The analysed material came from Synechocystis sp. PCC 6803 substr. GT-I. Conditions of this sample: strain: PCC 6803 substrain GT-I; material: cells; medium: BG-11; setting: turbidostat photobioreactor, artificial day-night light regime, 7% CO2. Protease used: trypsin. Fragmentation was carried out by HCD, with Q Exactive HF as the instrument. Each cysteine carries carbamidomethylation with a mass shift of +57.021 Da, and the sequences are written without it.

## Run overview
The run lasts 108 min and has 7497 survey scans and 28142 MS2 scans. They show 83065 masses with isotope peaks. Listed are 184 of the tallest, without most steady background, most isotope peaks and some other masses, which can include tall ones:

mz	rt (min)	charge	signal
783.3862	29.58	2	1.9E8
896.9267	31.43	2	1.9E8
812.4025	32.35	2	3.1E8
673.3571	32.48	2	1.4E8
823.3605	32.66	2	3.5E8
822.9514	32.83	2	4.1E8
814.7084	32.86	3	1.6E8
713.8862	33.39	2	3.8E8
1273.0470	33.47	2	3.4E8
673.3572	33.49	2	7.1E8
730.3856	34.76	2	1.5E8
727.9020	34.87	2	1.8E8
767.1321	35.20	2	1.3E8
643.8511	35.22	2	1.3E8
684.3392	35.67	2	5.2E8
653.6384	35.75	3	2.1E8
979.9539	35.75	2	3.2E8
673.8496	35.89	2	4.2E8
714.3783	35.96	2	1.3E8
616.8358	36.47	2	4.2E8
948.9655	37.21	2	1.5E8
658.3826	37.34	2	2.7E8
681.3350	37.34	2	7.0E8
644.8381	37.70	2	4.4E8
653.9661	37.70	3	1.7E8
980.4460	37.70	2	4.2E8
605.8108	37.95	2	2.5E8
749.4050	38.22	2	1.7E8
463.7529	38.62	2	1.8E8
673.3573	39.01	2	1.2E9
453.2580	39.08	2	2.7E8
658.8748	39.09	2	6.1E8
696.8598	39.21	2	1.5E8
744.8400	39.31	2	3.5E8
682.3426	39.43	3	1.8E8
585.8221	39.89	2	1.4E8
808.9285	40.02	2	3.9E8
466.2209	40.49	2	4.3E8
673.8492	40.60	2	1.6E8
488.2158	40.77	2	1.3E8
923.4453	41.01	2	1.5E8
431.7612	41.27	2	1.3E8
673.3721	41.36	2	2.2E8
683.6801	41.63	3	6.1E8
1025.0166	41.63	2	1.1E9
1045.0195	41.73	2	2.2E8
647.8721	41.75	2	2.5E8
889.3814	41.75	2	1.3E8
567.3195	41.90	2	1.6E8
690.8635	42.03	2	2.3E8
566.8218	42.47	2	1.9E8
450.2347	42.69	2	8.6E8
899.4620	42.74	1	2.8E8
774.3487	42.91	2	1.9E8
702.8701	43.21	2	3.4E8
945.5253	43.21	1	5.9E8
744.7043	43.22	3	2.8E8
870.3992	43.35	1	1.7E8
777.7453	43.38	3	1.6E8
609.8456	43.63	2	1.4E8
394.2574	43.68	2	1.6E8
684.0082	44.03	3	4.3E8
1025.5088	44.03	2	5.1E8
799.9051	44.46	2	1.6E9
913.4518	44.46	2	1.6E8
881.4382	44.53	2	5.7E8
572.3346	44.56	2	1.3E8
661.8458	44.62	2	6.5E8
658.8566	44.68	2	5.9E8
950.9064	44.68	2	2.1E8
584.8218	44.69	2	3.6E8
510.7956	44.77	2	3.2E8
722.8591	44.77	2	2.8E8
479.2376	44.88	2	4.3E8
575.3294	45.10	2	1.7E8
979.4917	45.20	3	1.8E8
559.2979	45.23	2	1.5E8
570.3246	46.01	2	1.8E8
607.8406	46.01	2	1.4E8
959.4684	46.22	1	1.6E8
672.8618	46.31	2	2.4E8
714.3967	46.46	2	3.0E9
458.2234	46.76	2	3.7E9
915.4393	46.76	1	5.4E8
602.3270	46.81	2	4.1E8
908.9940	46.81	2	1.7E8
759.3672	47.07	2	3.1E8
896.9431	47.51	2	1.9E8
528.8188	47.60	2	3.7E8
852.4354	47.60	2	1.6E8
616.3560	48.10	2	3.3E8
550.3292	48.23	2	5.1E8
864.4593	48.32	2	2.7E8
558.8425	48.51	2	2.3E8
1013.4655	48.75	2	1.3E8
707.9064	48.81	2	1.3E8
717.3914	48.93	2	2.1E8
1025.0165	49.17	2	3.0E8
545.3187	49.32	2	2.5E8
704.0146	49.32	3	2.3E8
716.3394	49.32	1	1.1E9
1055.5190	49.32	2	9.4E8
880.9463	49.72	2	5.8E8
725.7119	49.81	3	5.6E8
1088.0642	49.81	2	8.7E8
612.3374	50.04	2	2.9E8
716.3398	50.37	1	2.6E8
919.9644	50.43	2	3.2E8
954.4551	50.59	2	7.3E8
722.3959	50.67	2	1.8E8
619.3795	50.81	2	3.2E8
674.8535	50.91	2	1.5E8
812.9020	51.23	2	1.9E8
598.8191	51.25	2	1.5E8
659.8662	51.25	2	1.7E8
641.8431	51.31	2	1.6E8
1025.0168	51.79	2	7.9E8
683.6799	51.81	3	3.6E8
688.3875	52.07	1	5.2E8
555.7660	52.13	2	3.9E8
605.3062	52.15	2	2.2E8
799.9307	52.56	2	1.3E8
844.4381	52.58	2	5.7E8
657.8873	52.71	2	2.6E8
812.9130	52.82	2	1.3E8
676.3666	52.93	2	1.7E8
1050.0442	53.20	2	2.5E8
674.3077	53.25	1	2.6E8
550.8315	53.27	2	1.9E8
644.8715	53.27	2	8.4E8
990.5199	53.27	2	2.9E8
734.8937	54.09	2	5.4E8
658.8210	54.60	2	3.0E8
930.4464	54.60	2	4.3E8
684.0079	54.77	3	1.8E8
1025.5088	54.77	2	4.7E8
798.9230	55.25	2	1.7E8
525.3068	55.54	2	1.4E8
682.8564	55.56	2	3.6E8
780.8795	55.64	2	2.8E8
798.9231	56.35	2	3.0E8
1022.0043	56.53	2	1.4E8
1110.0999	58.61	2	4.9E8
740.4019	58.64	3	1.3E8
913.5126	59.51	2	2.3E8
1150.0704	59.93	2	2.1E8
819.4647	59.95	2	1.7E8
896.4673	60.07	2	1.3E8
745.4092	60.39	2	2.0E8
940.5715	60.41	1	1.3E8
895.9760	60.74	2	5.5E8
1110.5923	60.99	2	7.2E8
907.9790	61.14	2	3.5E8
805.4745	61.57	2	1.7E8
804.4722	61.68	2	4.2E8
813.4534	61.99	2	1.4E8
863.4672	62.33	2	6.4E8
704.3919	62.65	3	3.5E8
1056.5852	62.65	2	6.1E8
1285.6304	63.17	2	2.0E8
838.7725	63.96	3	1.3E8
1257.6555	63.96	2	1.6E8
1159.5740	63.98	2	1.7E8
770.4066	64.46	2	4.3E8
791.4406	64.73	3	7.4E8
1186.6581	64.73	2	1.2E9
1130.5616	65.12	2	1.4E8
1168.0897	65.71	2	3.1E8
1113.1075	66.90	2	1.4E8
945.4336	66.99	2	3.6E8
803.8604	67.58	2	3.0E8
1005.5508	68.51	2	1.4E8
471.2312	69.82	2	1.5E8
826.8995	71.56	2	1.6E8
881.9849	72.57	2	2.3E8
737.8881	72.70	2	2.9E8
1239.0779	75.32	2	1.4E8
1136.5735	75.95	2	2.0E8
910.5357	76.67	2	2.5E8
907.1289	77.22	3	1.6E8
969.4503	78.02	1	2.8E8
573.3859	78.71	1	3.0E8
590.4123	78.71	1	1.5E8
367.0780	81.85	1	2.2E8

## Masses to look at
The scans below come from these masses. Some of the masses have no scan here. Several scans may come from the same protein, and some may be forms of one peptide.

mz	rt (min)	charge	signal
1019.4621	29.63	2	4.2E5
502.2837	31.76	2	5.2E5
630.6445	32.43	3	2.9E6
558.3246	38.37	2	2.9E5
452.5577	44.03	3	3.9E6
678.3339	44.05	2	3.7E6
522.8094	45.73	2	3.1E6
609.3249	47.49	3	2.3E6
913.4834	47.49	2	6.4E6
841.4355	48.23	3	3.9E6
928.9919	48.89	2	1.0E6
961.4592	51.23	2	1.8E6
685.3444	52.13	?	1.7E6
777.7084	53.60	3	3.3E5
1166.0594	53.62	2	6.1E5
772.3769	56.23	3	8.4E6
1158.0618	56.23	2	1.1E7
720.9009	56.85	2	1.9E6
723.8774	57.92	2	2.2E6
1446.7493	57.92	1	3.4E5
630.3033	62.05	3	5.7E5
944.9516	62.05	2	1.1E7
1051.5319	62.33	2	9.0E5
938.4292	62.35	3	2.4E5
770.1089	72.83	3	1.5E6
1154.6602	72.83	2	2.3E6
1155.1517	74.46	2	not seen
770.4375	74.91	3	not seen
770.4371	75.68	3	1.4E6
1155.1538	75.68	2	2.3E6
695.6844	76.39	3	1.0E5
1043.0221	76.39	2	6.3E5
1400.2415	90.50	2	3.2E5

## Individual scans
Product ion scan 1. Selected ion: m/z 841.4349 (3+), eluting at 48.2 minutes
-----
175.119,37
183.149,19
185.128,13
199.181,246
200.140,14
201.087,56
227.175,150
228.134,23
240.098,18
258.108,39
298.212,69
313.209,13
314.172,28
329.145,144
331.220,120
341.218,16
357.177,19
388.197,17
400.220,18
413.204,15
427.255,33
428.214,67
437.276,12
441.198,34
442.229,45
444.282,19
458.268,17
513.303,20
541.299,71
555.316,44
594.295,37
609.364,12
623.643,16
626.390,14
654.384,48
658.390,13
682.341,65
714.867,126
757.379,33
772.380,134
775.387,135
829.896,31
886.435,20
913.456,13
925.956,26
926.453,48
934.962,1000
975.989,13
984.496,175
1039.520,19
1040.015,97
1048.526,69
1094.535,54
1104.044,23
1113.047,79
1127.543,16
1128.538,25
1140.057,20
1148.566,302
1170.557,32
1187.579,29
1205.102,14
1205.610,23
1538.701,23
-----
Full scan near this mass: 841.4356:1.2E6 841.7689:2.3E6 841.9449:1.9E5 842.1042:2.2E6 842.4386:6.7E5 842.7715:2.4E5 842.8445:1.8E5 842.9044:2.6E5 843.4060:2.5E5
ID: IIAEQVPIDDLQPTVDMPTDRR (prob. 99%)
Annotation: y16^2 = 934.962 | y20^2 = 1148.566 | a2 = 199.181 | y17^2 = 984.496 | b2 = 227.175 | internal-AEQ = 329.145 | y6 = 775.387 | y13^2 = 772.380 | y12^2 = 714.867 | y2 = 331.220 | y18-NH3^2 = 1040.015 | y19^2 = 1113.047 | b3 = 298.212 | y18^2 = 1048.526 | internal-AEQV = 428.214 | internal-PIDDLQ = 682.341 | internal-AE = 201.087 | y16-NH3^2 = 926.453 | b6 = 654.384 | internal-IAEQ = 442.229 | b5 = 555.316 | internal-EQ = 258.108 | y1 = 175.119 | y10^2 = 594.295 | internal-PIDD = 441.198 | b4 = 427.255 | y6-H2O = 757.379 | y10-NH3 = 1170.557 | y14^2 = 829.896 | y10 = 1187.579 | internal-IAE = 314.172 | y16-H2O^2 = 925.956 | y21^2 isotope = 1205.610 | y19-H2O^2 = 1104.044 | internal-QV = 228.134 | y15^2 = 886.435 | y20-NH3^2 = 1140.057 | internal-EQV = 357.177 | y18-H2O^2 = 1039.520 | internal-EQ-H2O = 240.098 | y6^2 = 388.197 | internal-PTVD = 413.204 | a6 = 626.390 | internal-QV-CO = 200.140 | y21^2 = 1205.102 | y2-H2O = 313.209 | internal-IA = 185.128 | y17-NH3^2 = 975.989

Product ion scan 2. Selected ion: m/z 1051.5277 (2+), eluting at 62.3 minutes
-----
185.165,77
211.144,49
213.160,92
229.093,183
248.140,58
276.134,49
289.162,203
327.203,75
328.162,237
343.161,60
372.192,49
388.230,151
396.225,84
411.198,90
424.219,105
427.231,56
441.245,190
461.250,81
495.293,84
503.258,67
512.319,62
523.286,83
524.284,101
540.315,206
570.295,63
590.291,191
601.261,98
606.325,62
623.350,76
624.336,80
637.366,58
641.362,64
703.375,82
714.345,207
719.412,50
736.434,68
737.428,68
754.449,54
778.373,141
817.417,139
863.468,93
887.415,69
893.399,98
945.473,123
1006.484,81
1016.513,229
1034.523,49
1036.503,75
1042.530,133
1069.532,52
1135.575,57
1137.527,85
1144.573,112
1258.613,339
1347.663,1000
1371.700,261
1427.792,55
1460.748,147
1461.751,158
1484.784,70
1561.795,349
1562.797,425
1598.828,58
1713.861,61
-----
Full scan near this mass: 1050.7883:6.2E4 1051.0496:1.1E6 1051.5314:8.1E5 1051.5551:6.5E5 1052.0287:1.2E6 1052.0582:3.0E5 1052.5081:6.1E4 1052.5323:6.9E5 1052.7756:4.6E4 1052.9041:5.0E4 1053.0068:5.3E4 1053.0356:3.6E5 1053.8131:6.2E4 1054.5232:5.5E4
ID: QFLDNLLNQAQNLSDVGGR (prob. 90%)
Annotation: y12 = 1258.613 | y13 = 1371.700 | internal-QAQ = 328.162 | y10 = 1016.513 | b6-NH3 = 714.345 | y3 = 289.162 | y6 = 590.291 | y4 = 388.230 | y8 = 817.417 | parent-H2O^2 = 1042.530 | y9 = 945.473 | y11 = 1144.573 | b5-NH3 = 601.261 | y7 = 703.375 | y14 = 1484.784 | y5 = 503.258 | y16 = 1713.861 | internal-LDN = 343.161 | a2 = 248.140 | y15 = 1598.828 | internal-LNQA = 427.231 | b9-NH3 = 1069.532 | b3-NH3 = 372.192 | b2 = 276.134

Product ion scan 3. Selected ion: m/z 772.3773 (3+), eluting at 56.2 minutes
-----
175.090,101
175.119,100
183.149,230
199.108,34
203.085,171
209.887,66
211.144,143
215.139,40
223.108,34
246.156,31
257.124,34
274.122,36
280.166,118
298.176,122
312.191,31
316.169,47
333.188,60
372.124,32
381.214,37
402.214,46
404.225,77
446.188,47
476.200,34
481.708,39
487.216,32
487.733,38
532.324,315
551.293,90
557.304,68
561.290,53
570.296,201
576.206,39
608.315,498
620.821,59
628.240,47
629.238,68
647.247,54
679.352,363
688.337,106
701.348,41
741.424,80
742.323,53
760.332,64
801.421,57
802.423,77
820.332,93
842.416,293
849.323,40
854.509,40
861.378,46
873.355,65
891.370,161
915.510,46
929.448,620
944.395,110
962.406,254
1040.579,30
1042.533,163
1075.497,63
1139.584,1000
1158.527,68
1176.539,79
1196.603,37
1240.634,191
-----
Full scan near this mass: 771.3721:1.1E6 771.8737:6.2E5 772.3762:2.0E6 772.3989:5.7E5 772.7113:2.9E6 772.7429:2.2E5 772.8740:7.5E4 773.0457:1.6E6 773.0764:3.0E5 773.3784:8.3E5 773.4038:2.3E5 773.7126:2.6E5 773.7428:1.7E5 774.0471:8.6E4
ID: AMICGGTEAAITPLSYAGFASAR (prob. 99%)
Annotation: y11 = 1139.584 | y9 = 929.448 | y6 = 608.315 | y7 = 679.352 | y8 = 842.416 | b10 = 962.406 | internal-PL-CO = 183.149 | y11^2 = 570.296 | y12 = 1240.634 | b2 = 203.085 | y10 = 1042.533 | b9 = 891.370 | internal-PL = 211.144 | internal-PLS = 298.176 | internal-PLS-H2O = 280.166 | b10-H2O = 944.395 | a2 = 175.090 | y1 = 175.119 | b8 = 820.332 | y5 = 551.293 | b12 = 1176.539 | y4 = 404.225 | b12-H2O = 1158.527 | b9-H2O = 873.355 | b11 = 1075.497 | y3 = 333.188 | y12^2 = 620.821 | y11-H2O^2 = 561.290 | b3 = 316.169 | internal-IT = 215.139 | internal-IC = 274.122 | internal-TP = 199.108 | b4 = 476.200 | internal-ITP = 312.191 | y2 = 246.156

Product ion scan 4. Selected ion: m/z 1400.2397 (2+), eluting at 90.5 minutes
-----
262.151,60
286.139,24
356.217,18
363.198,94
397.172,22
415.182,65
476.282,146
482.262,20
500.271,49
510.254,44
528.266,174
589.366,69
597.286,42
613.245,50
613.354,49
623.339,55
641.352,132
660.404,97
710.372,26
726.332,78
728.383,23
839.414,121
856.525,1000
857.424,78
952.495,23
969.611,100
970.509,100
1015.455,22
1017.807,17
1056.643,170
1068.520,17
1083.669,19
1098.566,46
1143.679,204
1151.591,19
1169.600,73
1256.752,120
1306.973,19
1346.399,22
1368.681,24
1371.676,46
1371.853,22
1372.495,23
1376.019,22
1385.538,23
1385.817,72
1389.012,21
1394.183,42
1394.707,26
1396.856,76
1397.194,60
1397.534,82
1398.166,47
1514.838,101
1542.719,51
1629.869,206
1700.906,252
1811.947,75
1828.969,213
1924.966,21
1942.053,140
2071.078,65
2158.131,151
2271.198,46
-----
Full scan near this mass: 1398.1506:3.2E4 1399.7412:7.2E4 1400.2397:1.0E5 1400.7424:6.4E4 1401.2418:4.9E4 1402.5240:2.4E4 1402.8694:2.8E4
ID: N[Deamidated]GLELLSELQADEELSSIPVALLTSR isolated at M+1 (prob. 90%)
Annotation: y8 = 856.525 | y16 = 1700.906 | y17 = 1828.969 | y15 = 1629.869 | y11 = 1143.679 | b5 = 528.266 | y10 = 1056.643 | y20 = 2158.131 | y4 = 476.282 | y18 = 1942.053 | b6 = 641.352 | b8-H2O = 839.414 | y12 = 1256.752 | y14 = 1514.838 | b9 = 970.509 | y9 = 969.611 | y6 = 660.404 | y3 = 363.198 | b8 = 857.424 | y17-NH3 = 1811.947 | b11 = 1169.600 | y5 = 589.366 | b4 = 415.182 | y19 = 2071.078 | y2 = 262.151 | b6-H2O = 623.339 | b14 = 1542.719 | a5 = 500.271 | a6 = 613.354 | b10 = 1098.566 | y21 = 2271.198 | b5-H2O = 510.254 | b7-H2O = 710.372 | b3 = 286.139 | b7 = 728.383 | b9-H2O = 952.495 | b4-H2O = 397.172 | b11-H2O = 1151.591 | internal-LEL = 356.217

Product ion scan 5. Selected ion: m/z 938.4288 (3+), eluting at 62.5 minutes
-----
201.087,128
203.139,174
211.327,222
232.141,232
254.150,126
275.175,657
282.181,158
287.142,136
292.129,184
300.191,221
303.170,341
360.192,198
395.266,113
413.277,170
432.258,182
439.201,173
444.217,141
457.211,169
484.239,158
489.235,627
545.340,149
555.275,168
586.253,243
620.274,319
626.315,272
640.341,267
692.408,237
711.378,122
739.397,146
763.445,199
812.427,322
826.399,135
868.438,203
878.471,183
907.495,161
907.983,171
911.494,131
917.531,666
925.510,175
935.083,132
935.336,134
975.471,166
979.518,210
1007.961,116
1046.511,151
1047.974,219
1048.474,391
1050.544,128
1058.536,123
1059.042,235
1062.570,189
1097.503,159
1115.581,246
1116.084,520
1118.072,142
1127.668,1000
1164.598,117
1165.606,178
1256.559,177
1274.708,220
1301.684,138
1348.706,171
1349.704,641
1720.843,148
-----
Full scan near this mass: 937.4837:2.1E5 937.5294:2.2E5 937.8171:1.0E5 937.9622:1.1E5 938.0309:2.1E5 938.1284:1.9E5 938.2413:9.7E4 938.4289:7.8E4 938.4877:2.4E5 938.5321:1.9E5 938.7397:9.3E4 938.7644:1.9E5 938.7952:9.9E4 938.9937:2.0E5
ID: [Delta:H(2)C(2)]-IYGEMVGYAMTCDAYHITAPVPDGR (prob. 85%); alternatively something else (prob. 15%)
Annotation: a2 = 275.175 | b4 = 489.235 | y19^2 isotope = 1048.474 | b2 = 303.170 | y8 = 812.427 | b5 = 620.274 | y6 = 640.341 | y2 = 232.141 | y19^2 = 1047.974 | b3 = 360.192 | y10 = 1062.570 | internal-GYA = 292.129 | y9 = 925.510 | y9-H2O = 907.495 | y20^2 = 1097.503 | y4 = 444.217 | y7 = 711.378

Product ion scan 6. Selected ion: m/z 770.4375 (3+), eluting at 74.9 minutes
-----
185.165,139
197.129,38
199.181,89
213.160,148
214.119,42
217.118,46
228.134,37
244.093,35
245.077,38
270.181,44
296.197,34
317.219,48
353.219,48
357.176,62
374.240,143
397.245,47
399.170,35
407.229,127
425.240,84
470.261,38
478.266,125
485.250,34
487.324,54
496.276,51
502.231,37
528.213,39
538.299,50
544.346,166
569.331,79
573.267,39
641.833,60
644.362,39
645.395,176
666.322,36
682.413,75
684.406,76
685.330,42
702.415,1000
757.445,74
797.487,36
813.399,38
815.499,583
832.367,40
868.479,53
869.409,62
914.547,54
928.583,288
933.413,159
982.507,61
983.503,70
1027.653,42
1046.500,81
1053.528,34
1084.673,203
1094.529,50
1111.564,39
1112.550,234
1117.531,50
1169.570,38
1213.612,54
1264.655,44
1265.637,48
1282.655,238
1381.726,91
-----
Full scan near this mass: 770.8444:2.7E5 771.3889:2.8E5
ID: LVINELN[Deamidated]ADEIGVLIGTGIGGLK (prob. 95%)
Annotation: y8 = 702.415 | y9 = 815.499 | y10 = 928.583 | b12 = 1282.655 | b10 = 1112.550 | y12 = 1084.673 | y7 = 645.395 | y6 = 544.346 | b2 = 213.160 | y4 = 374.240 | a2 = 185.165 | b13 = 1381.726 | b5 = 569.331 | y8-H2O = 684.406 | b6 = 682.413 | b9 = 983.503 | internal-INE = 357.176 | y5 = 487.324 | b8 = 868.479 | b10-H2O = 1094.529 | b12-NH3 = 1265.637 | y3 = 317.219 | internal-IGV = 270.181 | y11 = 1027.653 | internal-DE = 245.077 | internal-INEL = 470.261 | internal-IN = 228.134 | y9-H2O = 797.487 | internal-NE = 244.093

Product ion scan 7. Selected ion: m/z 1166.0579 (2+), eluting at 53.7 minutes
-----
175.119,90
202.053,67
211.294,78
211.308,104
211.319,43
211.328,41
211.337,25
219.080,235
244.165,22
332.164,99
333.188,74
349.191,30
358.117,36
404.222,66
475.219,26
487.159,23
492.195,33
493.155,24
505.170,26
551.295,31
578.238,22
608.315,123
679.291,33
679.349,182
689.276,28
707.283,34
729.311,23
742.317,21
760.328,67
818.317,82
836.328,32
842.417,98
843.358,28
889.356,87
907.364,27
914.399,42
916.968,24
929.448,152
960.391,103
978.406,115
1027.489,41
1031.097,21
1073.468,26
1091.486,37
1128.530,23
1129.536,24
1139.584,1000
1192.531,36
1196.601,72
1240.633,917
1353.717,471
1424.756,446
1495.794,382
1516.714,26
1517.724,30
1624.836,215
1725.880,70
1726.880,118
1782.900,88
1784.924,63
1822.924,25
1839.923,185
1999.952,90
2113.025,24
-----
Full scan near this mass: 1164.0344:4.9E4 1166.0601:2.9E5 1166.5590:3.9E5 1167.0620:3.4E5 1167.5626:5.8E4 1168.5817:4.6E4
Against scan 3, this peptide measures about 15.99 Da heavier. Recurring here: scan 3's y4, y5, y6, y7, y8, y9, y11 and y12. Moved by the same mass: scan 3's b2 to 219.080, b3 to 332.164, b4 to 492.195, b8 to 836.328, b9 to 907.364.
ID: AM[Oxidation]ICGGTEAAITPLSYAGFASAR (prob. 99%)
Annotation: y11 = 1139.584 | y12 = 1240.633 | y13 = 1353.717 | y14 = 1424.756 | y15 = 1495.794 | b2 = 219.080 | y16 = 1624.836 | y19 = 1839.923 | y7 = 679.349 | y9 = 929.448 | y6 = 608.315 | y17 isotope = 1726.880 | b10 = 978.406 | b10-H2O = 960.391 | b3 = 332.164 | y8 = 842.417 | y20 = 1999.952 | y1 = 175.119 | y18 = 1782.900 | b9-H2O = 889.356 | b8-H2O = 818.317 | y3 = 333.188 | y17 = 1725.880 | y4 = 404.222 | b10-CH4SO = 914.399 | b11-CH4SO = 1027.489 | b11 = 1091.486 | b12 = 1192.531 | b7 = 707.283 | b4 = 492.195 | a7 = 679.291 | b8 = 836.328 | y5 = 551.295 | b7-H2O = 689.276 | b9 = 907.364 | b11-H2O = 1073.468 | b12-CH4SO isotope = 1129.536 | y21 = 2113.025 | b12-CH4SO = 1128.530

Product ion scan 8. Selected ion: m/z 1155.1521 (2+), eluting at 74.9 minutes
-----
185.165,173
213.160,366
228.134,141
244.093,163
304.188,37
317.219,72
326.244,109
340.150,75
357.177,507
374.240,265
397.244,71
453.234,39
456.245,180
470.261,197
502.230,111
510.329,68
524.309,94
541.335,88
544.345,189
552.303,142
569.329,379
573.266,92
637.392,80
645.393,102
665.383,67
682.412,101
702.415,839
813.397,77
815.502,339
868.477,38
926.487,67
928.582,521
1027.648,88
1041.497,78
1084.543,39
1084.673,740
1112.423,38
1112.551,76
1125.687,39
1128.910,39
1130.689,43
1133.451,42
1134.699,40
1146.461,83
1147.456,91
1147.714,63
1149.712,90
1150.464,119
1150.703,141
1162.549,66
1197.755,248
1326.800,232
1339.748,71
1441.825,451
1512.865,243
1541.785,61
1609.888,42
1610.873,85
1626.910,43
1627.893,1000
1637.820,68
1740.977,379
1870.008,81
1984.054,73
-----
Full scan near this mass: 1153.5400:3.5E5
Same neutral mass as scan 6, in a different charge state and at about the same time. Shared peaks include that scan's y4, y6, y7, y8, y9, y10, y11 and y12.
ID: LVINELN[Deamidated]ADEIGVLIGTGIGGLK (prob. 99%)
Annotation: y17 = 1627.893 | y8 = 702.415 | y12 = 1084.673 | y10 = 928.582 | internal-INE = 357.177 | y15 = 1441.825 | y18 = 1740.977 | b5 = 569.329 | b2 = 213.160 | y9 = 815.502 | y4 = 374.240 | y13 = 1197.755 | y16 = 1512.865 | y14 = 1326.800 | internal-INEL = 470.261 | y6 = 544.345 | internal-VINE = 456.245 | a2 = 185.165 | internal-NE = 244.093 | b5-NH3 = 552.303 | internal-IN = 228.134 | b3 = 326.244 | y7 = 645.393 | b6 = 682.412 | a5 = 541.335 | y11 = 1027.648 | y17-NH3 = 1610.873 | y19 = 1870.008 | b10 = 1112.551 | y20 = 1984.054 | y3 = 317.219 | b6-NH3 = 665.383 | y17-H2O = 1609.888 | b8 = 868.477

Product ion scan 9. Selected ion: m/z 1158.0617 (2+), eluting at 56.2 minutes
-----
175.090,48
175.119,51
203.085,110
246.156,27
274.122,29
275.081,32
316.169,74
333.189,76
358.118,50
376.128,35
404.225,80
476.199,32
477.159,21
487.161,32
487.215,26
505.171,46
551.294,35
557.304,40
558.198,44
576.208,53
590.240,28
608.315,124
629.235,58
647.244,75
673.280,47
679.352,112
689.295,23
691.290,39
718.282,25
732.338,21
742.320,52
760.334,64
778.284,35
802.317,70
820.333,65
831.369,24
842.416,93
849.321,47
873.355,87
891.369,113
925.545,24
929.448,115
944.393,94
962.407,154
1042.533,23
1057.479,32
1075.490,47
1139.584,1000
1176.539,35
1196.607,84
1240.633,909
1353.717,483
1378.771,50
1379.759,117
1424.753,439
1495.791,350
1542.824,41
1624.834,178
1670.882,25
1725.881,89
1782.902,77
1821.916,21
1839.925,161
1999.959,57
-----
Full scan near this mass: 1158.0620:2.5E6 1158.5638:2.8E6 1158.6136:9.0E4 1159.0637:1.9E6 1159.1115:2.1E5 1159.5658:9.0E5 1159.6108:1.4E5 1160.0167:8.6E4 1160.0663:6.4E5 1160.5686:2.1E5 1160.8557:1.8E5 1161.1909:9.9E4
The same neutral mass as scan 3, in a different charge state and at about the same time. The peaks in common include that scan's y5, y6, y7, y8, y9, y10, y11 and y12.
ID: AMICGGTEAAITPLSYAGFASAR (prob. 99%)
Annotation: y11 = 1139.584 | y12 = 1240.633 | y13 = 1353.717 | y14 = 1424.753 | y15 = 1495.791 | y16 = 1624.834 | y19 = 1839.925 | b10 = 962.407 | y6 = 608.315 | y9 = 929.448 | b9 = 891.369 | y7 = 679.352 | b2 = 203.085 | b10-H2O = 944.393 | y8 = 842.416 | y17 = 1725.881 | b9-H2O = 873.355 | y4 = 404.225 | y18 = 1782.902 | y3 = 333.189 | b3 = 316.169 | b8-H2O = 802.317 | b8 = 820.333 | y20 = 1999.959 | y1 = 175.119 | a2 = 175.090 | b11 = 1075.490 | b7-H2O = 673.280 | b7 = 691.290 | internal-CGGT = 376.128 | b12 = 1176.539 | y5 = 551.294 | b11-H2O = 1057.479 | internal-CGG = 275.081 | b4 = 476.199 | internal-IC = 274.122 | b6 = 590.240 | y2 = 246.156 | y10 = 1042.533 | y19-H2O = 1821.916

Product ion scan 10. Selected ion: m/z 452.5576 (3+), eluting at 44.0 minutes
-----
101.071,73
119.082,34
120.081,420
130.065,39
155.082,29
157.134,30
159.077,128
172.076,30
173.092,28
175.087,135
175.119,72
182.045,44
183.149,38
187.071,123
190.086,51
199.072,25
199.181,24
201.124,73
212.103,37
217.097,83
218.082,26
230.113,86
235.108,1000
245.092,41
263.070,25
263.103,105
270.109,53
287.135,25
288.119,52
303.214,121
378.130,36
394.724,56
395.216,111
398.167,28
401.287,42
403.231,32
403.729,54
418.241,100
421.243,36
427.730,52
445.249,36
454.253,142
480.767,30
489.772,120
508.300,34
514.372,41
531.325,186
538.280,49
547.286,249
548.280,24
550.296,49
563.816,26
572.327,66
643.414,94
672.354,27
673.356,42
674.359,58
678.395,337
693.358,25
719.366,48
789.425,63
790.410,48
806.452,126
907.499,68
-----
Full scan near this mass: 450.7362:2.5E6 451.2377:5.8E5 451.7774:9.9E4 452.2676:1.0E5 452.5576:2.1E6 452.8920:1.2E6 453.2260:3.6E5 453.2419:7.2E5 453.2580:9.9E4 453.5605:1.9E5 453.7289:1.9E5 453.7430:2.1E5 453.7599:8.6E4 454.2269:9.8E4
ID: DFDATQFLDRK (prob. 99%)
Annotation: a2 = 235.108 | Imm-F = 120.081 | y5 = 678.395 | y9^2 = 547.286 | y4 = 531.325 | y7^2 = 454.253 | internal-DA-CO = 159.077 | y6 = 806.452 | internal-DA = 187.071 | y2 = 303.214 | y8^2 = 489.772 | y6-NH3^2 = 395.216 | b2 = 263.103 | y3 = 418.241 | internal-TQ = 230.113 | Imm-Q = 101.071 | y7 = 907.499 | y6-NH3 = 789.425 | y6-H2O^2 = 394.724 | y6^2 = 403.729 | internal-DAT-H2O = 270.109 | internal-DAT = 288.119 | y9-H2O^2 = 538.280 | b2-H2O = 245.092 | internal-TQ-H2O = 212.103 | b3 = 378.130 | y7-H2O^2 = 445.249 | y8-H2O^2 = 480.767 | internal-AT-H2O = 155.082 | internal-AT = 173.092

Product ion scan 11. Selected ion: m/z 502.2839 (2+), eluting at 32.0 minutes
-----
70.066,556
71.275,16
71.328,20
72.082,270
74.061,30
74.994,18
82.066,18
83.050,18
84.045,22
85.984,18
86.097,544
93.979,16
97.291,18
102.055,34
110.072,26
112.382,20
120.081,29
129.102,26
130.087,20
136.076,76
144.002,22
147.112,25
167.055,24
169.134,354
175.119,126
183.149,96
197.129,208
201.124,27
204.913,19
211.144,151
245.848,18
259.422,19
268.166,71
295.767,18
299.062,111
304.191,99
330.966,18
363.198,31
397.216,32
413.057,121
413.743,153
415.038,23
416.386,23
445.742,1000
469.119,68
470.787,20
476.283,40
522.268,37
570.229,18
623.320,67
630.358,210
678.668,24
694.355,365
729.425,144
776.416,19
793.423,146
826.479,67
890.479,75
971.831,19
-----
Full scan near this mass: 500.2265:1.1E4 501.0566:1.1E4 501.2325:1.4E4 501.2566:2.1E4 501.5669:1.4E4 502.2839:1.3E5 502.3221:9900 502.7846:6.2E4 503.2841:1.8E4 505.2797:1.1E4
ID: IPVAM[Oxidation]ITSR (prob. 60%); alternatively IPVAM[Oxidation]LTSR (prob. 40%)
Annotation, assuming the first: y8^2 = 445.742 | Imm-P = 70.066 | Imm-L/I = 86.097 | y6 = 694.355 | internal-PV-CO = 169.134 | Imm-V = 72.082 | y6-CH4SO = 630.358 | internal-PV = 197.129 | y8-CH4SO^2 = 413.743 | b2 = 211.144 | y7 = 793.423 | y7-CH4SO = 729.425 | y1 = 175.119 | a2 = 183.149 | y8 = 890.479 | internal-PVA = 268.166 | y5 = 623.320 | y8-CH4SO = 826.479 | y4 = 476.283 | y7^2 = 397.216 | y3 = 363.198 | Imm-T = 74.061

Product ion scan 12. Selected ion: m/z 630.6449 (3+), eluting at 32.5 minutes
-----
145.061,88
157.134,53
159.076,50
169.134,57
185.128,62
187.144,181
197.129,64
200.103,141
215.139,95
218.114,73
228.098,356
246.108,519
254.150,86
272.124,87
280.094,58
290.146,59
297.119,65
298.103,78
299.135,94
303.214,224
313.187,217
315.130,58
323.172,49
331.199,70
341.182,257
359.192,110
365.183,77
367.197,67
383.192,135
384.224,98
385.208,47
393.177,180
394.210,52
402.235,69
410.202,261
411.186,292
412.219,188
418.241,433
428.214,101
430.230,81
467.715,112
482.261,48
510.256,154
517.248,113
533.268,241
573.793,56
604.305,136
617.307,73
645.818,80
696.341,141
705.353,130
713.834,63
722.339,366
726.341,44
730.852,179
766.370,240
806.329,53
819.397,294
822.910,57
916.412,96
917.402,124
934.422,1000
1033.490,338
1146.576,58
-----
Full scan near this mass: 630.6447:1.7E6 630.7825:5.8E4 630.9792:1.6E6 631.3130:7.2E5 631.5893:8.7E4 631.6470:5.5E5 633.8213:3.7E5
ID: not identified

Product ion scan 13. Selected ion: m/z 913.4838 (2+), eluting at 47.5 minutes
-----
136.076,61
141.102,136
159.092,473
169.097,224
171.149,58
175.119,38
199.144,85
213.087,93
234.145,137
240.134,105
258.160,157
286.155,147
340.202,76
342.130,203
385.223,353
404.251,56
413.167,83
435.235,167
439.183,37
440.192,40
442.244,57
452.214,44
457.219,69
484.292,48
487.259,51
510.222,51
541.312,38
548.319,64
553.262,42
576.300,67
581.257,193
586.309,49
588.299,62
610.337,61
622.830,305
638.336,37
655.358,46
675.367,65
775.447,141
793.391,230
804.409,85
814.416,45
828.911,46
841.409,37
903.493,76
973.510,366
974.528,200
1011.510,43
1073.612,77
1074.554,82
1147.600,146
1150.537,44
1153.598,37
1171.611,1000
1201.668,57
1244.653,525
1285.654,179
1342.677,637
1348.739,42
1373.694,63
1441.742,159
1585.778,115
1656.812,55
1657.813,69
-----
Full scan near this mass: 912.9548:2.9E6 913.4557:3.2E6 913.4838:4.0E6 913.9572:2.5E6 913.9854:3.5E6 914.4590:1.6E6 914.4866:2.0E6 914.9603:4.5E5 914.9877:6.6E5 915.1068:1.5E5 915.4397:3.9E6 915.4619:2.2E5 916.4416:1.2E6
ID: VVWVGNPTPAQELPYR (prob. 99%)
Annotation: y10 = 1171.611 | y12 = 1342.677 | Imm-W = 159.092 | y8 = 973.510 | b3 = 385.223 | y11 = 1285.654 | y3 = 435.235 | y13 = 1441.742 | internal-VW-CO = 258.160 | internal-VW = 286.155 | b2 = 199.144 | y9 = 1074.554 | internal-WVGN = 457.219 | y4 = 548.319 | Imm-Y = 136.076 | a2 = 171.149 | internal-VWVG = 442.244 | y8^2 = 487.259 | y10^2 = 586.309 | b4 = 484.292 | b6 = 655.358 | y14^2 = 814.416 | y1 = 175.119 | b5 = 541.312 | y10-H2O = 1153.598 | b6-NH3 = 638.336
Likely also present: APAPDEPPFVEVGDAVSK (2+, m/z 912.95): b2 = 169.097 | y2 = 234.145 | b3 = 240.134 | y4 = 404.251 | b5 = 452.214 | y6 = 576.300 | b6 = 581.257 | y7 = 675.367 | y8 = 804.409 | y11 = 1147.600 | b11 = 1150.537 | y12 = 1244.653 | y13 = 1373.694 | y15 = 1585.778 | y16 = 1656.812

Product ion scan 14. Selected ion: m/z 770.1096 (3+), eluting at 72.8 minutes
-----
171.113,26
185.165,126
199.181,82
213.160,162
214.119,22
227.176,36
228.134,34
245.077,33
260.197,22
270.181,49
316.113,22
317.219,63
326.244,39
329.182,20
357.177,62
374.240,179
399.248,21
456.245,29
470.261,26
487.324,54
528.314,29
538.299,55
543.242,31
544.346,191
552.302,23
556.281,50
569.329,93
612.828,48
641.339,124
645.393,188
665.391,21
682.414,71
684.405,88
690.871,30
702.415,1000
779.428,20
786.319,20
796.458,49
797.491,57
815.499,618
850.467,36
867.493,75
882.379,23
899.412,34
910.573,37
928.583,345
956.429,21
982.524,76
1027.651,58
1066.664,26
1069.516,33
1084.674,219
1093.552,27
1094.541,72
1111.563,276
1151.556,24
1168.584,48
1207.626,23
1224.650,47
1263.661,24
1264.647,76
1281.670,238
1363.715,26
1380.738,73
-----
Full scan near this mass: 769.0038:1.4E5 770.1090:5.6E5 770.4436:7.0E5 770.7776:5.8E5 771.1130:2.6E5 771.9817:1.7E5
Relative to scan 8, this peptide measures about 0.98 Da lighter. The peaks in common include that scan's y4, y6, y7, y8, y9, y10, y11 and y12. Moved by the same mass: that scan's b8 to 867.493, b10 to 1111.563.
ID: LVINELNADEIGVLIGTGIGGLK (prob. 99%)
Annotation: y8 = 702.415 | y9 = 815.499 | y10 = 928.583 | b10 = 1111.563 | b12 = 1281.670 | y12 = 1084.674 | y6 = 544.346 | y7 = 645.393 | y4 = 374.240 | b2 = 213.160 | a2 = 185.165 | b5 = 569.329 | y8-H2O = 684.405 | internal-LI-CO = 199.181 | b9 = 982.524 | b12-NH3 = 1264.647 | b8 = 867.493 | b13 = 1380.738 | b10-NH3 = 1094.541 | b6 = 682.414 | y3 = 317.219 | internal-INE = 357.177 | y11 = 1027.651 | y9-H2O = 797.491 | y5 = 487.324 | b7 = 796.458 | internal-IGV = 270.181 | b11 = 1224.650 | b3 = 326.244 | y10-H2O = 910.573 | internal-LI = 227.176 | b8-NH3 = 850.467 | internal-IN = 228.134 | internal-DE = 245.077 | internal-VINE = 456.245 | b10-H2O = 1093.552 | internal-INEL = 470.261 | y12-H2O = 1066.664 | b13-NH3 = 1363.715 | internal-IG = 171.113 | b12-H2O = 1263.661 | b11-NH3 = 1207.626 | b5-NH3 = 552.302 | internal-ADE = 316.113 | y2 = 260.197 | b6-NH3 = 665.391 | y9-H2O^2 = 399.248 | b7-NH3 = 779.428 | internal-IGTG = 329.182

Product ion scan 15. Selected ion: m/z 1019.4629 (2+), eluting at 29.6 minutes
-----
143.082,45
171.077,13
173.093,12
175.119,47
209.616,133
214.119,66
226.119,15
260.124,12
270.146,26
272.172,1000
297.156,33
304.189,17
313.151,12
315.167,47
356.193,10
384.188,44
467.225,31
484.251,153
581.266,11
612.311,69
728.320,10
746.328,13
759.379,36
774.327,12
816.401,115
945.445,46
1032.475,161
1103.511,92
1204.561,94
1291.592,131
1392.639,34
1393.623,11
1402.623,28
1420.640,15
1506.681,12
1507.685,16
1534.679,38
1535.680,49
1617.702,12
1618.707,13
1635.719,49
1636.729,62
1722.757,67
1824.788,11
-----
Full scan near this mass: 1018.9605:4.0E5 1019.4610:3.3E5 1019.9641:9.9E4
ID: unidentified

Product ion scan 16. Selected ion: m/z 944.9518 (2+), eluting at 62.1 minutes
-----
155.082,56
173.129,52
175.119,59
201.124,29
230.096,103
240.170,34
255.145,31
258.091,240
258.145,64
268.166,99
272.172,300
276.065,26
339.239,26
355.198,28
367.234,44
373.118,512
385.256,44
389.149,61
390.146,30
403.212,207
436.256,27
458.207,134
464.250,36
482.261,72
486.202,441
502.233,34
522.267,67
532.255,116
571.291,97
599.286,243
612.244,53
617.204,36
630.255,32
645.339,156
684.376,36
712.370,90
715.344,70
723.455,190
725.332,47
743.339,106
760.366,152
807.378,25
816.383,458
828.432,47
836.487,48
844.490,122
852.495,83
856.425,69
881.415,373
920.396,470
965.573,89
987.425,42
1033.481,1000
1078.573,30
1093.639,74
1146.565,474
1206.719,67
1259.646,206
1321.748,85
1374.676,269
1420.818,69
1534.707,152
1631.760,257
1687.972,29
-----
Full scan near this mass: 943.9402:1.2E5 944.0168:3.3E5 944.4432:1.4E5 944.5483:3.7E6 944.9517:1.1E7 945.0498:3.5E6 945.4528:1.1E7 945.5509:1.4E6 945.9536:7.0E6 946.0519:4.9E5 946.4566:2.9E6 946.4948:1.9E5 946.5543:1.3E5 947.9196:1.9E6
ID: SGLPCDLILCDIEMPR (prob. 99%)
Annotation: y8 = 1033.481 | internal-PCD = 373.118 | y9 = 1146.565 | y7 = 920.396 | y13^2 = 816.383 | internal-LPCD = 486.202 | y2 = 272.172 | y11 = 1374.676 | y13 = 1631.760 | internal-PCDLI = 599.286 | internal-PC = 258.091 | y3 = 403.212 | y10 = 1259.646 | y5 = 645.339 | y6 = 760.366 | y12 = 1534.707 | y4 = 532.255 | b7 = 743.339 | internal-PC-CO = 230.096 | internal-GLP = 268.166 | internal-PCDLIL = 712.370 | a7 = 715.344 | b8 = 856.425 | b3 = 258.145 | internal-CDL = 389.149 | y1 = 175.119 | b6-H2O = 612.244 | b7-H2O = 725.332 | a8 = 828.432 | internal-CDLI = 502.233 | b6 = 630.255 | y2-NH3 = 255.145 | b4 = 355.198 | internal-CD = 276.065 | y13-H2O^2 = 807.378
Likely also present: TVPGIVDLQLEPQLPIR (2+, m/z 944.55): b2 = 201.124 | y3 = 385.256 | y6 = 723.455 | y7 = 852.495 | y8 = 965.573 | y9 = 1093.639 | y10 = 1206.719 | y11 = 1321.748 | y12 = 1420.818 | y15 = 1687.972

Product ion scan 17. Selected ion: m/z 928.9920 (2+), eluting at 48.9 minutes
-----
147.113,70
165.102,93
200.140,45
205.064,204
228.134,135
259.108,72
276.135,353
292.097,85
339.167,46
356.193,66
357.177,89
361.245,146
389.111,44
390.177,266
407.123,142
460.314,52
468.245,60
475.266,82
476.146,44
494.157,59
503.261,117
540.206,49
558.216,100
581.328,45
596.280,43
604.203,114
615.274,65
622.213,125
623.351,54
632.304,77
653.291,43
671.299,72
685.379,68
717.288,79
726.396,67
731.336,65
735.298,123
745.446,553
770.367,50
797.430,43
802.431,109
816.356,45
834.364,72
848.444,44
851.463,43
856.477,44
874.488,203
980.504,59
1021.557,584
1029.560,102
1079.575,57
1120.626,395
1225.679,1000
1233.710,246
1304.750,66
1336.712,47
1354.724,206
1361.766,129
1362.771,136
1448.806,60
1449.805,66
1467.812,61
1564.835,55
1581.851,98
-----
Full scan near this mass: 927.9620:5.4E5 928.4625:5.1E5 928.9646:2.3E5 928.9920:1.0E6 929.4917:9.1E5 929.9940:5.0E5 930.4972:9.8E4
ID: FQNLEPVVQAQIDEVK (prob. 90%)
Annotation: y11 = 1225.679 | b2 = 276.135 | b3 = 390.177 | y12 = 1354.724 | b4 = 503.261 | y7 = 802.431 | y9 = 1029.560 | y14 = 1581.851 | internal-NLE = 357.177 | a4 = 475.266 | b5 = 632.304 | b2-NH3 = 259.108 | y1 = 147.113 | internal-QNL = 356.193 | y13-H2O = 1449.805 | b5-NH3 = 615.274 | y13 = 1467.812 | y14-NH3 = 1564.835 | internal-PVVQAQ = 623.351 | y12-H2O = 1336.712 | internal-NLE-H2O = 339.167
Likely also present: M[Oxidation]GSDSGALVFEPSTVTIK (2+, m/z 927.96): b2 = 205.064 | b3 = 292.097 | y3 = 361.245 | b4 = 407.123 | y4 = 460.314 | b5 = 494.157 | b7 = 622.213 | b8 = 735.298 | y7 = 745.446 | b9 = 834.364 | y8 = 874.488 | y9 = 1021.557 | y10 = 1120.626 | y11 = 1233.710 | y12 = 1304.750 | y13 = 1361.766 | y14 = 1448.806

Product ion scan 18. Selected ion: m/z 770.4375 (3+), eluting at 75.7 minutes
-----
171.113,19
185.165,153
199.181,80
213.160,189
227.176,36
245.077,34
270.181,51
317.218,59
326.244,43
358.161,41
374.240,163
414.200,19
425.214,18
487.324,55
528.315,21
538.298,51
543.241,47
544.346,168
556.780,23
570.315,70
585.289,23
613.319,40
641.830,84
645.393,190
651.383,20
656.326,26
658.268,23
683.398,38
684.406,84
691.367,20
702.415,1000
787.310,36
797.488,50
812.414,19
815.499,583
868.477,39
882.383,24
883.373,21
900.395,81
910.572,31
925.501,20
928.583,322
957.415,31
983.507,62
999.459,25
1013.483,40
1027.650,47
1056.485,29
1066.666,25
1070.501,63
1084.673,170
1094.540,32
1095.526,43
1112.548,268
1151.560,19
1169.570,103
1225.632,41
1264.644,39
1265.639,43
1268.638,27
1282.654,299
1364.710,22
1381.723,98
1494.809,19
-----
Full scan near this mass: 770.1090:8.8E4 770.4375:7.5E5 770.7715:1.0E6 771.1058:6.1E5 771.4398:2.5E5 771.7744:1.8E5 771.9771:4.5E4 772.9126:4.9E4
Same precursor as scan 6. A modification may sit on another residue here, which would move the fragments between the two sites. The peaks in common include scan 6's y5, y6, y7, y8, y9, y10, y11 and y12.
ID: LVIN[Deamidated]ELNADEIGVLIGTGIGGLK (prob. 95%)
Annotation: y8 = 702.415 | y9 = 815.499 | y10 = 928.583 | b12 = 1282.654 | b10 = 1112.548 | y7 = 645.393 | b2 = 213.160 | y12 = 1084.673 | y6 = 544.346 | y4 = 374.240 | a2 = 185.165 | b13 = 1381.723 | y8-H2O = 684.406 | internal-LI-CO = 199.181 | b5 = 570.315 | b9 = 983.507 | y3 = 317.218 | y5 = 487.324 | internal-IGV = 270.181 | y9-H2O = 797.488 | y11 = 1027.650 | b12-H2O isotope = 1265.639 | b10-NH3 = 1095.526 | b3 = 326.244 | b11 = 1225.632 | internal-IN[Deamidated]E = 358.161 | b12-H2O = 1264.644 | b8 = 868.477 | b6 = 683.398 | internal-LI = 227.176 | internal-N[Deamidated]E = 245.077 | b10-H2O = 1094.540 | y10-H2O = 910.572 | y12-H2O = 1066.666 | internal-IG = 171.113 | b14 = 1494.809 | internal-LNAD = 414.200

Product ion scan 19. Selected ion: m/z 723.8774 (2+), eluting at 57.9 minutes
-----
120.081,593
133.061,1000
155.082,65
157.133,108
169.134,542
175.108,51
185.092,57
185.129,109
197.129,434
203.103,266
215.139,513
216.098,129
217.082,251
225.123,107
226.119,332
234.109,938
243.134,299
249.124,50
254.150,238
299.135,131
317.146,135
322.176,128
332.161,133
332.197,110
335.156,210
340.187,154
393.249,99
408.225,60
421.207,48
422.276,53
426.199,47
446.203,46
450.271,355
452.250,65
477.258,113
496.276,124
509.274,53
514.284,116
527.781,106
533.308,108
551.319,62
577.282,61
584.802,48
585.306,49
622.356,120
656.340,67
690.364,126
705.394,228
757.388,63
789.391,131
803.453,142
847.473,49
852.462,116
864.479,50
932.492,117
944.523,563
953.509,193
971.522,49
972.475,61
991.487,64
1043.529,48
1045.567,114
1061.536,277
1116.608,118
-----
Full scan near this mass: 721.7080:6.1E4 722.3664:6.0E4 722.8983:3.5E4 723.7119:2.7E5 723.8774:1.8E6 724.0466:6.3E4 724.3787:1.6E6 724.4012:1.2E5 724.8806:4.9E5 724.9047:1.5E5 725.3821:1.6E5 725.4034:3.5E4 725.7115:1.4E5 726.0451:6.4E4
ID: ELPVGPVTATFTTN (prob. 99%)
Annotation: y1 = 133.061 | y2 = 234.109 | Imm-F = 120.081 | internal-PV-CO = 169.134 | a2 = 215.139 | internal-PV = 197.129 | internal-PVGPV = 450.271 | b2 = 243.134 | internal-TT = 203.103 | y2-NH3 = 217.082 | internal-PVG = 254.150 | y3 = 335.156 | b3 = 340.187 | y3-H2O = 317.146 | y2-H2O = 216.098 | b3-H2O = 322.176 | b5 = 496.276 | b2-H2O = 225.123 | internal-GP = 155.082 | internal-PVGPVT = 551.319 | internal-TT-H2O = 185.092 | internal-TT-CO = 175.108 | internal-TF = 249.124 | b9 = 864.479 | internal-TATF = 421.207
Likely also present: ALFATPTMVEVLR (2+, m/z 724.40): b2 = 185.129 | b3 = 332.197 | y7 = 847.473 | b9 = 932.492 | y8 = 944.523 | y9 = 1045.567 | b10 = 1061.536 | y10 = 1116.608

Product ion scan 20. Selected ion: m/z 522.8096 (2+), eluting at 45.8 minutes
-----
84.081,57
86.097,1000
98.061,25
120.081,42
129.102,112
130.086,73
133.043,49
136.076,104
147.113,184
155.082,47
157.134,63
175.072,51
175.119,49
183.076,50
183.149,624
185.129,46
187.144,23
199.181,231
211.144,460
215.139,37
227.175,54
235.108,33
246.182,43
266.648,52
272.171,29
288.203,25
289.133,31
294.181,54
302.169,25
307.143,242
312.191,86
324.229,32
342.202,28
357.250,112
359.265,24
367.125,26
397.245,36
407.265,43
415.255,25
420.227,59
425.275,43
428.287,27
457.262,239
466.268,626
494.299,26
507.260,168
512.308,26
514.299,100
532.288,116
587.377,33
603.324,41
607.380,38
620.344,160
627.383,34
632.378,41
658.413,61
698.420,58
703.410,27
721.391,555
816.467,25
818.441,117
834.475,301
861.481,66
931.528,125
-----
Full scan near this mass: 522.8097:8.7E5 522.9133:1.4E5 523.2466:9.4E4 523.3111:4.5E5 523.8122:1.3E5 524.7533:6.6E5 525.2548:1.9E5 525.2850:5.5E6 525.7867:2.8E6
ID: LPLTLSICK (prob. 99%)
Annotation: Imm-L/I = 86.097 | y8^2 = 466.268 | a2 = 183.149 | y6 = 721.391 | b2 = 211.144 | y7 = 834.475 | y2 = 307.143 | y8-H2O^2 = 457.262 | y1 = 147.113 | y4 = 507.260 | y5 = 620.344 | y8 = 931.528 | y1-H2O = 129.102 | parent-NH3^2 = 514.299 | internal-PLT = 312.191 | y1-NH3 = 130.086 | y3 = 420.227 | Imm-K-NH3 = 84.081 | internal-PLT-H2O = 294.181 | Imm-C(cam) = 133.043 | b4-H2O = 407.265 | b4 = 425.275 | b6-H2O = 607.380 | internal-LT = 215.139 | b3 = 324.229 | y2-H2O = 289.133 | internal-PLTLS = 512.308 | internal-TLS = 302.169 | internal-LTLS = 415.255 | y7-H2O = 816.467 | internal-LT-CO = 187.144
Likely also present: LIDAGFAPLK (2+, m/z 522.81): b2 = 227.175 | b3 = 342.202 | y3 = 357.250 | y4 = 428.287 | y6 = 632.378 | y7 = 703.410 | y8 = 818.441

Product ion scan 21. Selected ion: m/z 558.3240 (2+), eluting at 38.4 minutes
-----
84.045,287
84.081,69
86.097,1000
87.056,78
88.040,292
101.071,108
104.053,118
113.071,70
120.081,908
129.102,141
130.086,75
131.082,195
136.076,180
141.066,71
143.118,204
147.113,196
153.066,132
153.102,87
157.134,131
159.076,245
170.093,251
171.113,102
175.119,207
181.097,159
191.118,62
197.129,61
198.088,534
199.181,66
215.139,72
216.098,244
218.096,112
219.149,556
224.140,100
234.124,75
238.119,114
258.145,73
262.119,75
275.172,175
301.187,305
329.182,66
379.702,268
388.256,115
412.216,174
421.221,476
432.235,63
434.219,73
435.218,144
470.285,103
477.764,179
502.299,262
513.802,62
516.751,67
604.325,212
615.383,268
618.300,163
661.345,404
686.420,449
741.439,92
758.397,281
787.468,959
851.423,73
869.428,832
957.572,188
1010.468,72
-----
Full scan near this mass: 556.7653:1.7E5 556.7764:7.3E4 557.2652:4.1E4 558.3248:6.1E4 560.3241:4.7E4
ID: ASGLTAINLGAK (prob. 99%)
Annotation: Imm-L/I = 86.097 | y8 = 787.468 | b3-H2O = 198.088 | y7 = 686.420 | a4 = 301.187 | y6 = 615.383 | y5 = 502.299 | b2 = 159.076 | b3 = 216.098 | y1 = 147.113 | a2 = 131.082 | y10 = 957.572 | y3 = 275.172 | b5-H2O = 412.216 | y1-H2O = 129.102 | y4 = 388.256 | y10-H2O^2 = 470.285 | Imm-N = 87.056 | y1-NH3 = 130.086 | y3-NH3 = 258.145 | b2-H2O = 141.066 | Imm-K-NH3 = 84.081 | b4 = 329.182 | y11-H2O^2 = 513.802

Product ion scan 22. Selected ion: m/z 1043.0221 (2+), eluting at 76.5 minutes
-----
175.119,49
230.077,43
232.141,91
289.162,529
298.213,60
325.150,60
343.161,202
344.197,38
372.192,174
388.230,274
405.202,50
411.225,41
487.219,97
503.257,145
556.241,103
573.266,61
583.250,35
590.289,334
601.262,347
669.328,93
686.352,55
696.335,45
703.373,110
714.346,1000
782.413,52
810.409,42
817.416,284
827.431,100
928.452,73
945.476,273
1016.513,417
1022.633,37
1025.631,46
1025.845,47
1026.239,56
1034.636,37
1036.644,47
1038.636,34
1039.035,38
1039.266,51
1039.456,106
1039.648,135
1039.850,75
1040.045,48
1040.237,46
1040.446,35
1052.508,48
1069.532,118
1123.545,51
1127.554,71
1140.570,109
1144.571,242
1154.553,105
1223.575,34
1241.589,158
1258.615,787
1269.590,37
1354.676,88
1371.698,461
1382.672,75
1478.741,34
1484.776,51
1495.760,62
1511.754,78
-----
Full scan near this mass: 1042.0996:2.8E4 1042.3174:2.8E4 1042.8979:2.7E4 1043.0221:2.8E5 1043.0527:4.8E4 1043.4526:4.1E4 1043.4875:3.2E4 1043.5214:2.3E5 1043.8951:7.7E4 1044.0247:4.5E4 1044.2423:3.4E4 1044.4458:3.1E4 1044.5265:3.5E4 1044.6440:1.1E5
Relative to scan 2, this peptide measures about 17.01 Da lighter. The peaks in common include that scan's y7, y8, y9, y10, y11, y12, y13 and y14.
ID: [Gln->pyro-Glu]-QFLDNLLNQAQNLSDVGGR (prob. 99%)
Annotation: b6 = 714.346 | y12 = 1258.615 | y3 = 289.162 | y13 = 1371.698 | y10 = 1016.513 | b5 = 601.262 | y6 = 590.289 | y8 = 817.416 | y4 = 388.230 | y9 = 945.476 | y11 = 1144.571 | internal-LDN = 343.161 | b3 = 372.192 | y12-NH3 = 1241.589 | y5 = 503.257 | b9 = 1069.532 | y7 = 703.373 | b10 = 1140.570 | b7 = 827.431 | b4 = 487.219 | y2 = 232.141 | y13-NH3 = 1354.676 | b12 = 1382.672 | y9-NH3 = 928.452 | y11-NH3 = 1127.554 | b13 = 1495.760 | y6-NH3 = 573.266 | y13^2 = 686.352 | b10-NH3 = 1123.545 | y14 = 1484.776 | y1 = 175.119 | b9-NH3 = 1052.508 | b6-H2O = 696.335 | internal-DN = 230.077 | b7-NH3 = 810.409 | a3 = 344.197 | b5-H2O = 583.250 | b13-NH3 = 1478.741

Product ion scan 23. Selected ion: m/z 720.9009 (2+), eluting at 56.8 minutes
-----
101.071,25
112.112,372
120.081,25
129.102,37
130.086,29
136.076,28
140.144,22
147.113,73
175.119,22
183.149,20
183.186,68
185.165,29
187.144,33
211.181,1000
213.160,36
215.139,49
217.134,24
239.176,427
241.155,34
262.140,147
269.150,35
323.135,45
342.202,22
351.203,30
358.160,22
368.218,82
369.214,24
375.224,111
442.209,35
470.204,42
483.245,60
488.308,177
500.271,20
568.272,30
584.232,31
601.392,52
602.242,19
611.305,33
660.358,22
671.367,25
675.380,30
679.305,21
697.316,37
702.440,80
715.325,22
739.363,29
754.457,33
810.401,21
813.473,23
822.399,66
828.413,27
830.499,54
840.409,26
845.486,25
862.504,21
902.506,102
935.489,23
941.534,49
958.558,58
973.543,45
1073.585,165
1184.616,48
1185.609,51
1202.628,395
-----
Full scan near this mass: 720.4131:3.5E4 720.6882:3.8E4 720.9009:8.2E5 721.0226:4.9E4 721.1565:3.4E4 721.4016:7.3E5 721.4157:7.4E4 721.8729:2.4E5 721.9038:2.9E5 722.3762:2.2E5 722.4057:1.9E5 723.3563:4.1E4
ID: [Delta:H(2)C(2)]-VLEDQQTILLDK (prob. 35%); alternatively something else (prob. 65%)
Annotation: a2 = 211.181 | b2 = 239.176 | y10 = 1202.628 | y4 = 488.308 | y9 = 1073.585 | y2 = 262.140 | y3 = 375.224 | b3 = 368.218 | y6 = 702.440 | y1 = 147.113 | b7-H2O = 822.399 | b4 = 483.245 | y8 = 958.558 | y7 = 830.499 | y5 = 601.392 | y10-NH3 = 1185.609 | y8-NH3 = 941.534 | internal-TI = 215.139 | y10-H2O = 1184.616 | y1-H2O = 129.102 | internal-TI-CO = 187.144 | b5 = 611.305 | b6 = 739.363 | y1-NH3 = 130.086 | b7 = 840.409 | Imm-Q = 101.071 | y7-NH3 = 813.473 | b8-H2O = 935.489 | internal-LED = 358.160 | internal-LLD = 342.202

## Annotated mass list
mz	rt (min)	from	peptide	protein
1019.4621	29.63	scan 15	unknown	-
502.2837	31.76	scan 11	IPVAM[Oxidation]ITSR (I or L uncertain)	histidine kinase (Q55527)
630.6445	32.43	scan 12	unknown	-
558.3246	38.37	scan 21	ASGLTAINLGAK	fabF
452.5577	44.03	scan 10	DFDATQFLDRK	fabF
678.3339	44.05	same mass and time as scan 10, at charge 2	DFDATQFLDRK	fabF
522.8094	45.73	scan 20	LPLTLSICK	histidine kinase (Q55527)
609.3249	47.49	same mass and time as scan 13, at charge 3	VVWVGNPTPAQELPYR	Slr1668 protein (P74673)
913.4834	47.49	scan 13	VVWVGNPTPAQELPYR	Slr1668 protein (P74673)
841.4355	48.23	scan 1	IIAEQVPIDDLQPTVDMPTDRR	Slr1668 protein (P74673)
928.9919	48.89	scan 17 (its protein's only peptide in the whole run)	FQNLEPVVQAQIDEVK	glcE (rests on one peptide)
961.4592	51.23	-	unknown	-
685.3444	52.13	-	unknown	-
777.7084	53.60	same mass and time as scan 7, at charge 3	AM[Oxidation]ICGGTEAAITPLSYAGFASAR	fabF
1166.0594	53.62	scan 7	AM[Oxidation]ICGGTEAAITPLSYAGFASAR	fabF
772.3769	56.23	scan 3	AMICGGTEAAITPLSYAGFASAR	fabF
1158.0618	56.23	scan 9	AMICGGTEAAITPLSYAGFASAR	fabF
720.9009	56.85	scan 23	[Delta:H(2)C(2)]-VLEDQQTILLDK (only a guess)	fabF, if the peptide is right
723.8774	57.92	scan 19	ELPVGPVTATFTTN	Slr1668 protein (P74673)
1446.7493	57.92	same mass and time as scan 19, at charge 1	ELPVGPVTATFTTN	Slr1668 protein (P74673)
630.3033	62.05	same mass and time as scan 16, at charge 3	SGLPCDLILCDIEMPR	histidine kinase (Q55527)
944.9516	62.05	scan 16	SGLPCDLILCDIEMPR	histidine kinase (Q55527)
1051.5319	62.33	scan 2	QFLDNLLNQAQNLSDVGGR	histidine kinase (Q55527)
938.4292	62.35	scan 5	[Delta:H(2)C(2)]-IYGEMVGYAMTCDAYHITAPVPDGR	fabF
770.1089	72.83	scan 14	LVINELNADEIGVLIGTGIGGLK	fabF
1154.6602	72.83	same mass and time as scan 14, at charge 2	LVINELNADEIGVLIGTGIGGLK	fabF
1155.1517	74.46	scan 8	LVINELN[Deamidated]ADEIGVLIGTGIGGLK	fabF
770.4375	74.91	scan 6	LVINELN[Deamidated]ADEIGVLIGTGIGGLK	fabF
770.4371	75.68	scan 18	LVIN[Deamidated]ELNADEIGVLIGTGIGGLK	fabF
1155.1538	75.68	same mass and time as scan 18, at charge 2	LVIN[Deamidated]ELNADEIGVLIGTGIGGLK	fabF
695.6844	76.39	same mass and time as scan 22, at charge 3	[Gln->pyro-Glu]-QFLDNLLNQAQNLSDVGGR	histidine kinase (Q55527)
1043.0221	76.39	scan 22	[Gln->pyro-Glu]-QFLDNLLNQAQNLSDVGGR	histidine kinase (Q55527)
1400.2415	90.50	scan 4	N[Deamidated]GLELLSELQADEELSSIPVALLTSR isolated at M+1	histidine kinase (Q55527)

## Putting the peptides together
- Scans 1, 13 and 19: 3 peptides of Slr1668 protein (slr1668, P74673). These scans cover residues 129-166 and 267-280 of its 280 residues.
- Scans 2, 4, 11, 16, 20 and 22: 5 peptides of histidine kinase (slr0322, Q55527). These scans cover residues 310-328, 621-629, 858-883, 1003-1018 and 1037-1045 of its 1095 residues.
- Scans 3, 5, 6, 7, 8, 9, 10, 14, 18 and 21: 5 peptides of 3-oxoacyl-[acyl-carrier-protein] synthase 2 (fabF, P73283). These scans cover residues 59-69, 94-116, 146-157, 188-210 and 257-281 of its 416 residues. Scan 23 may belong here too.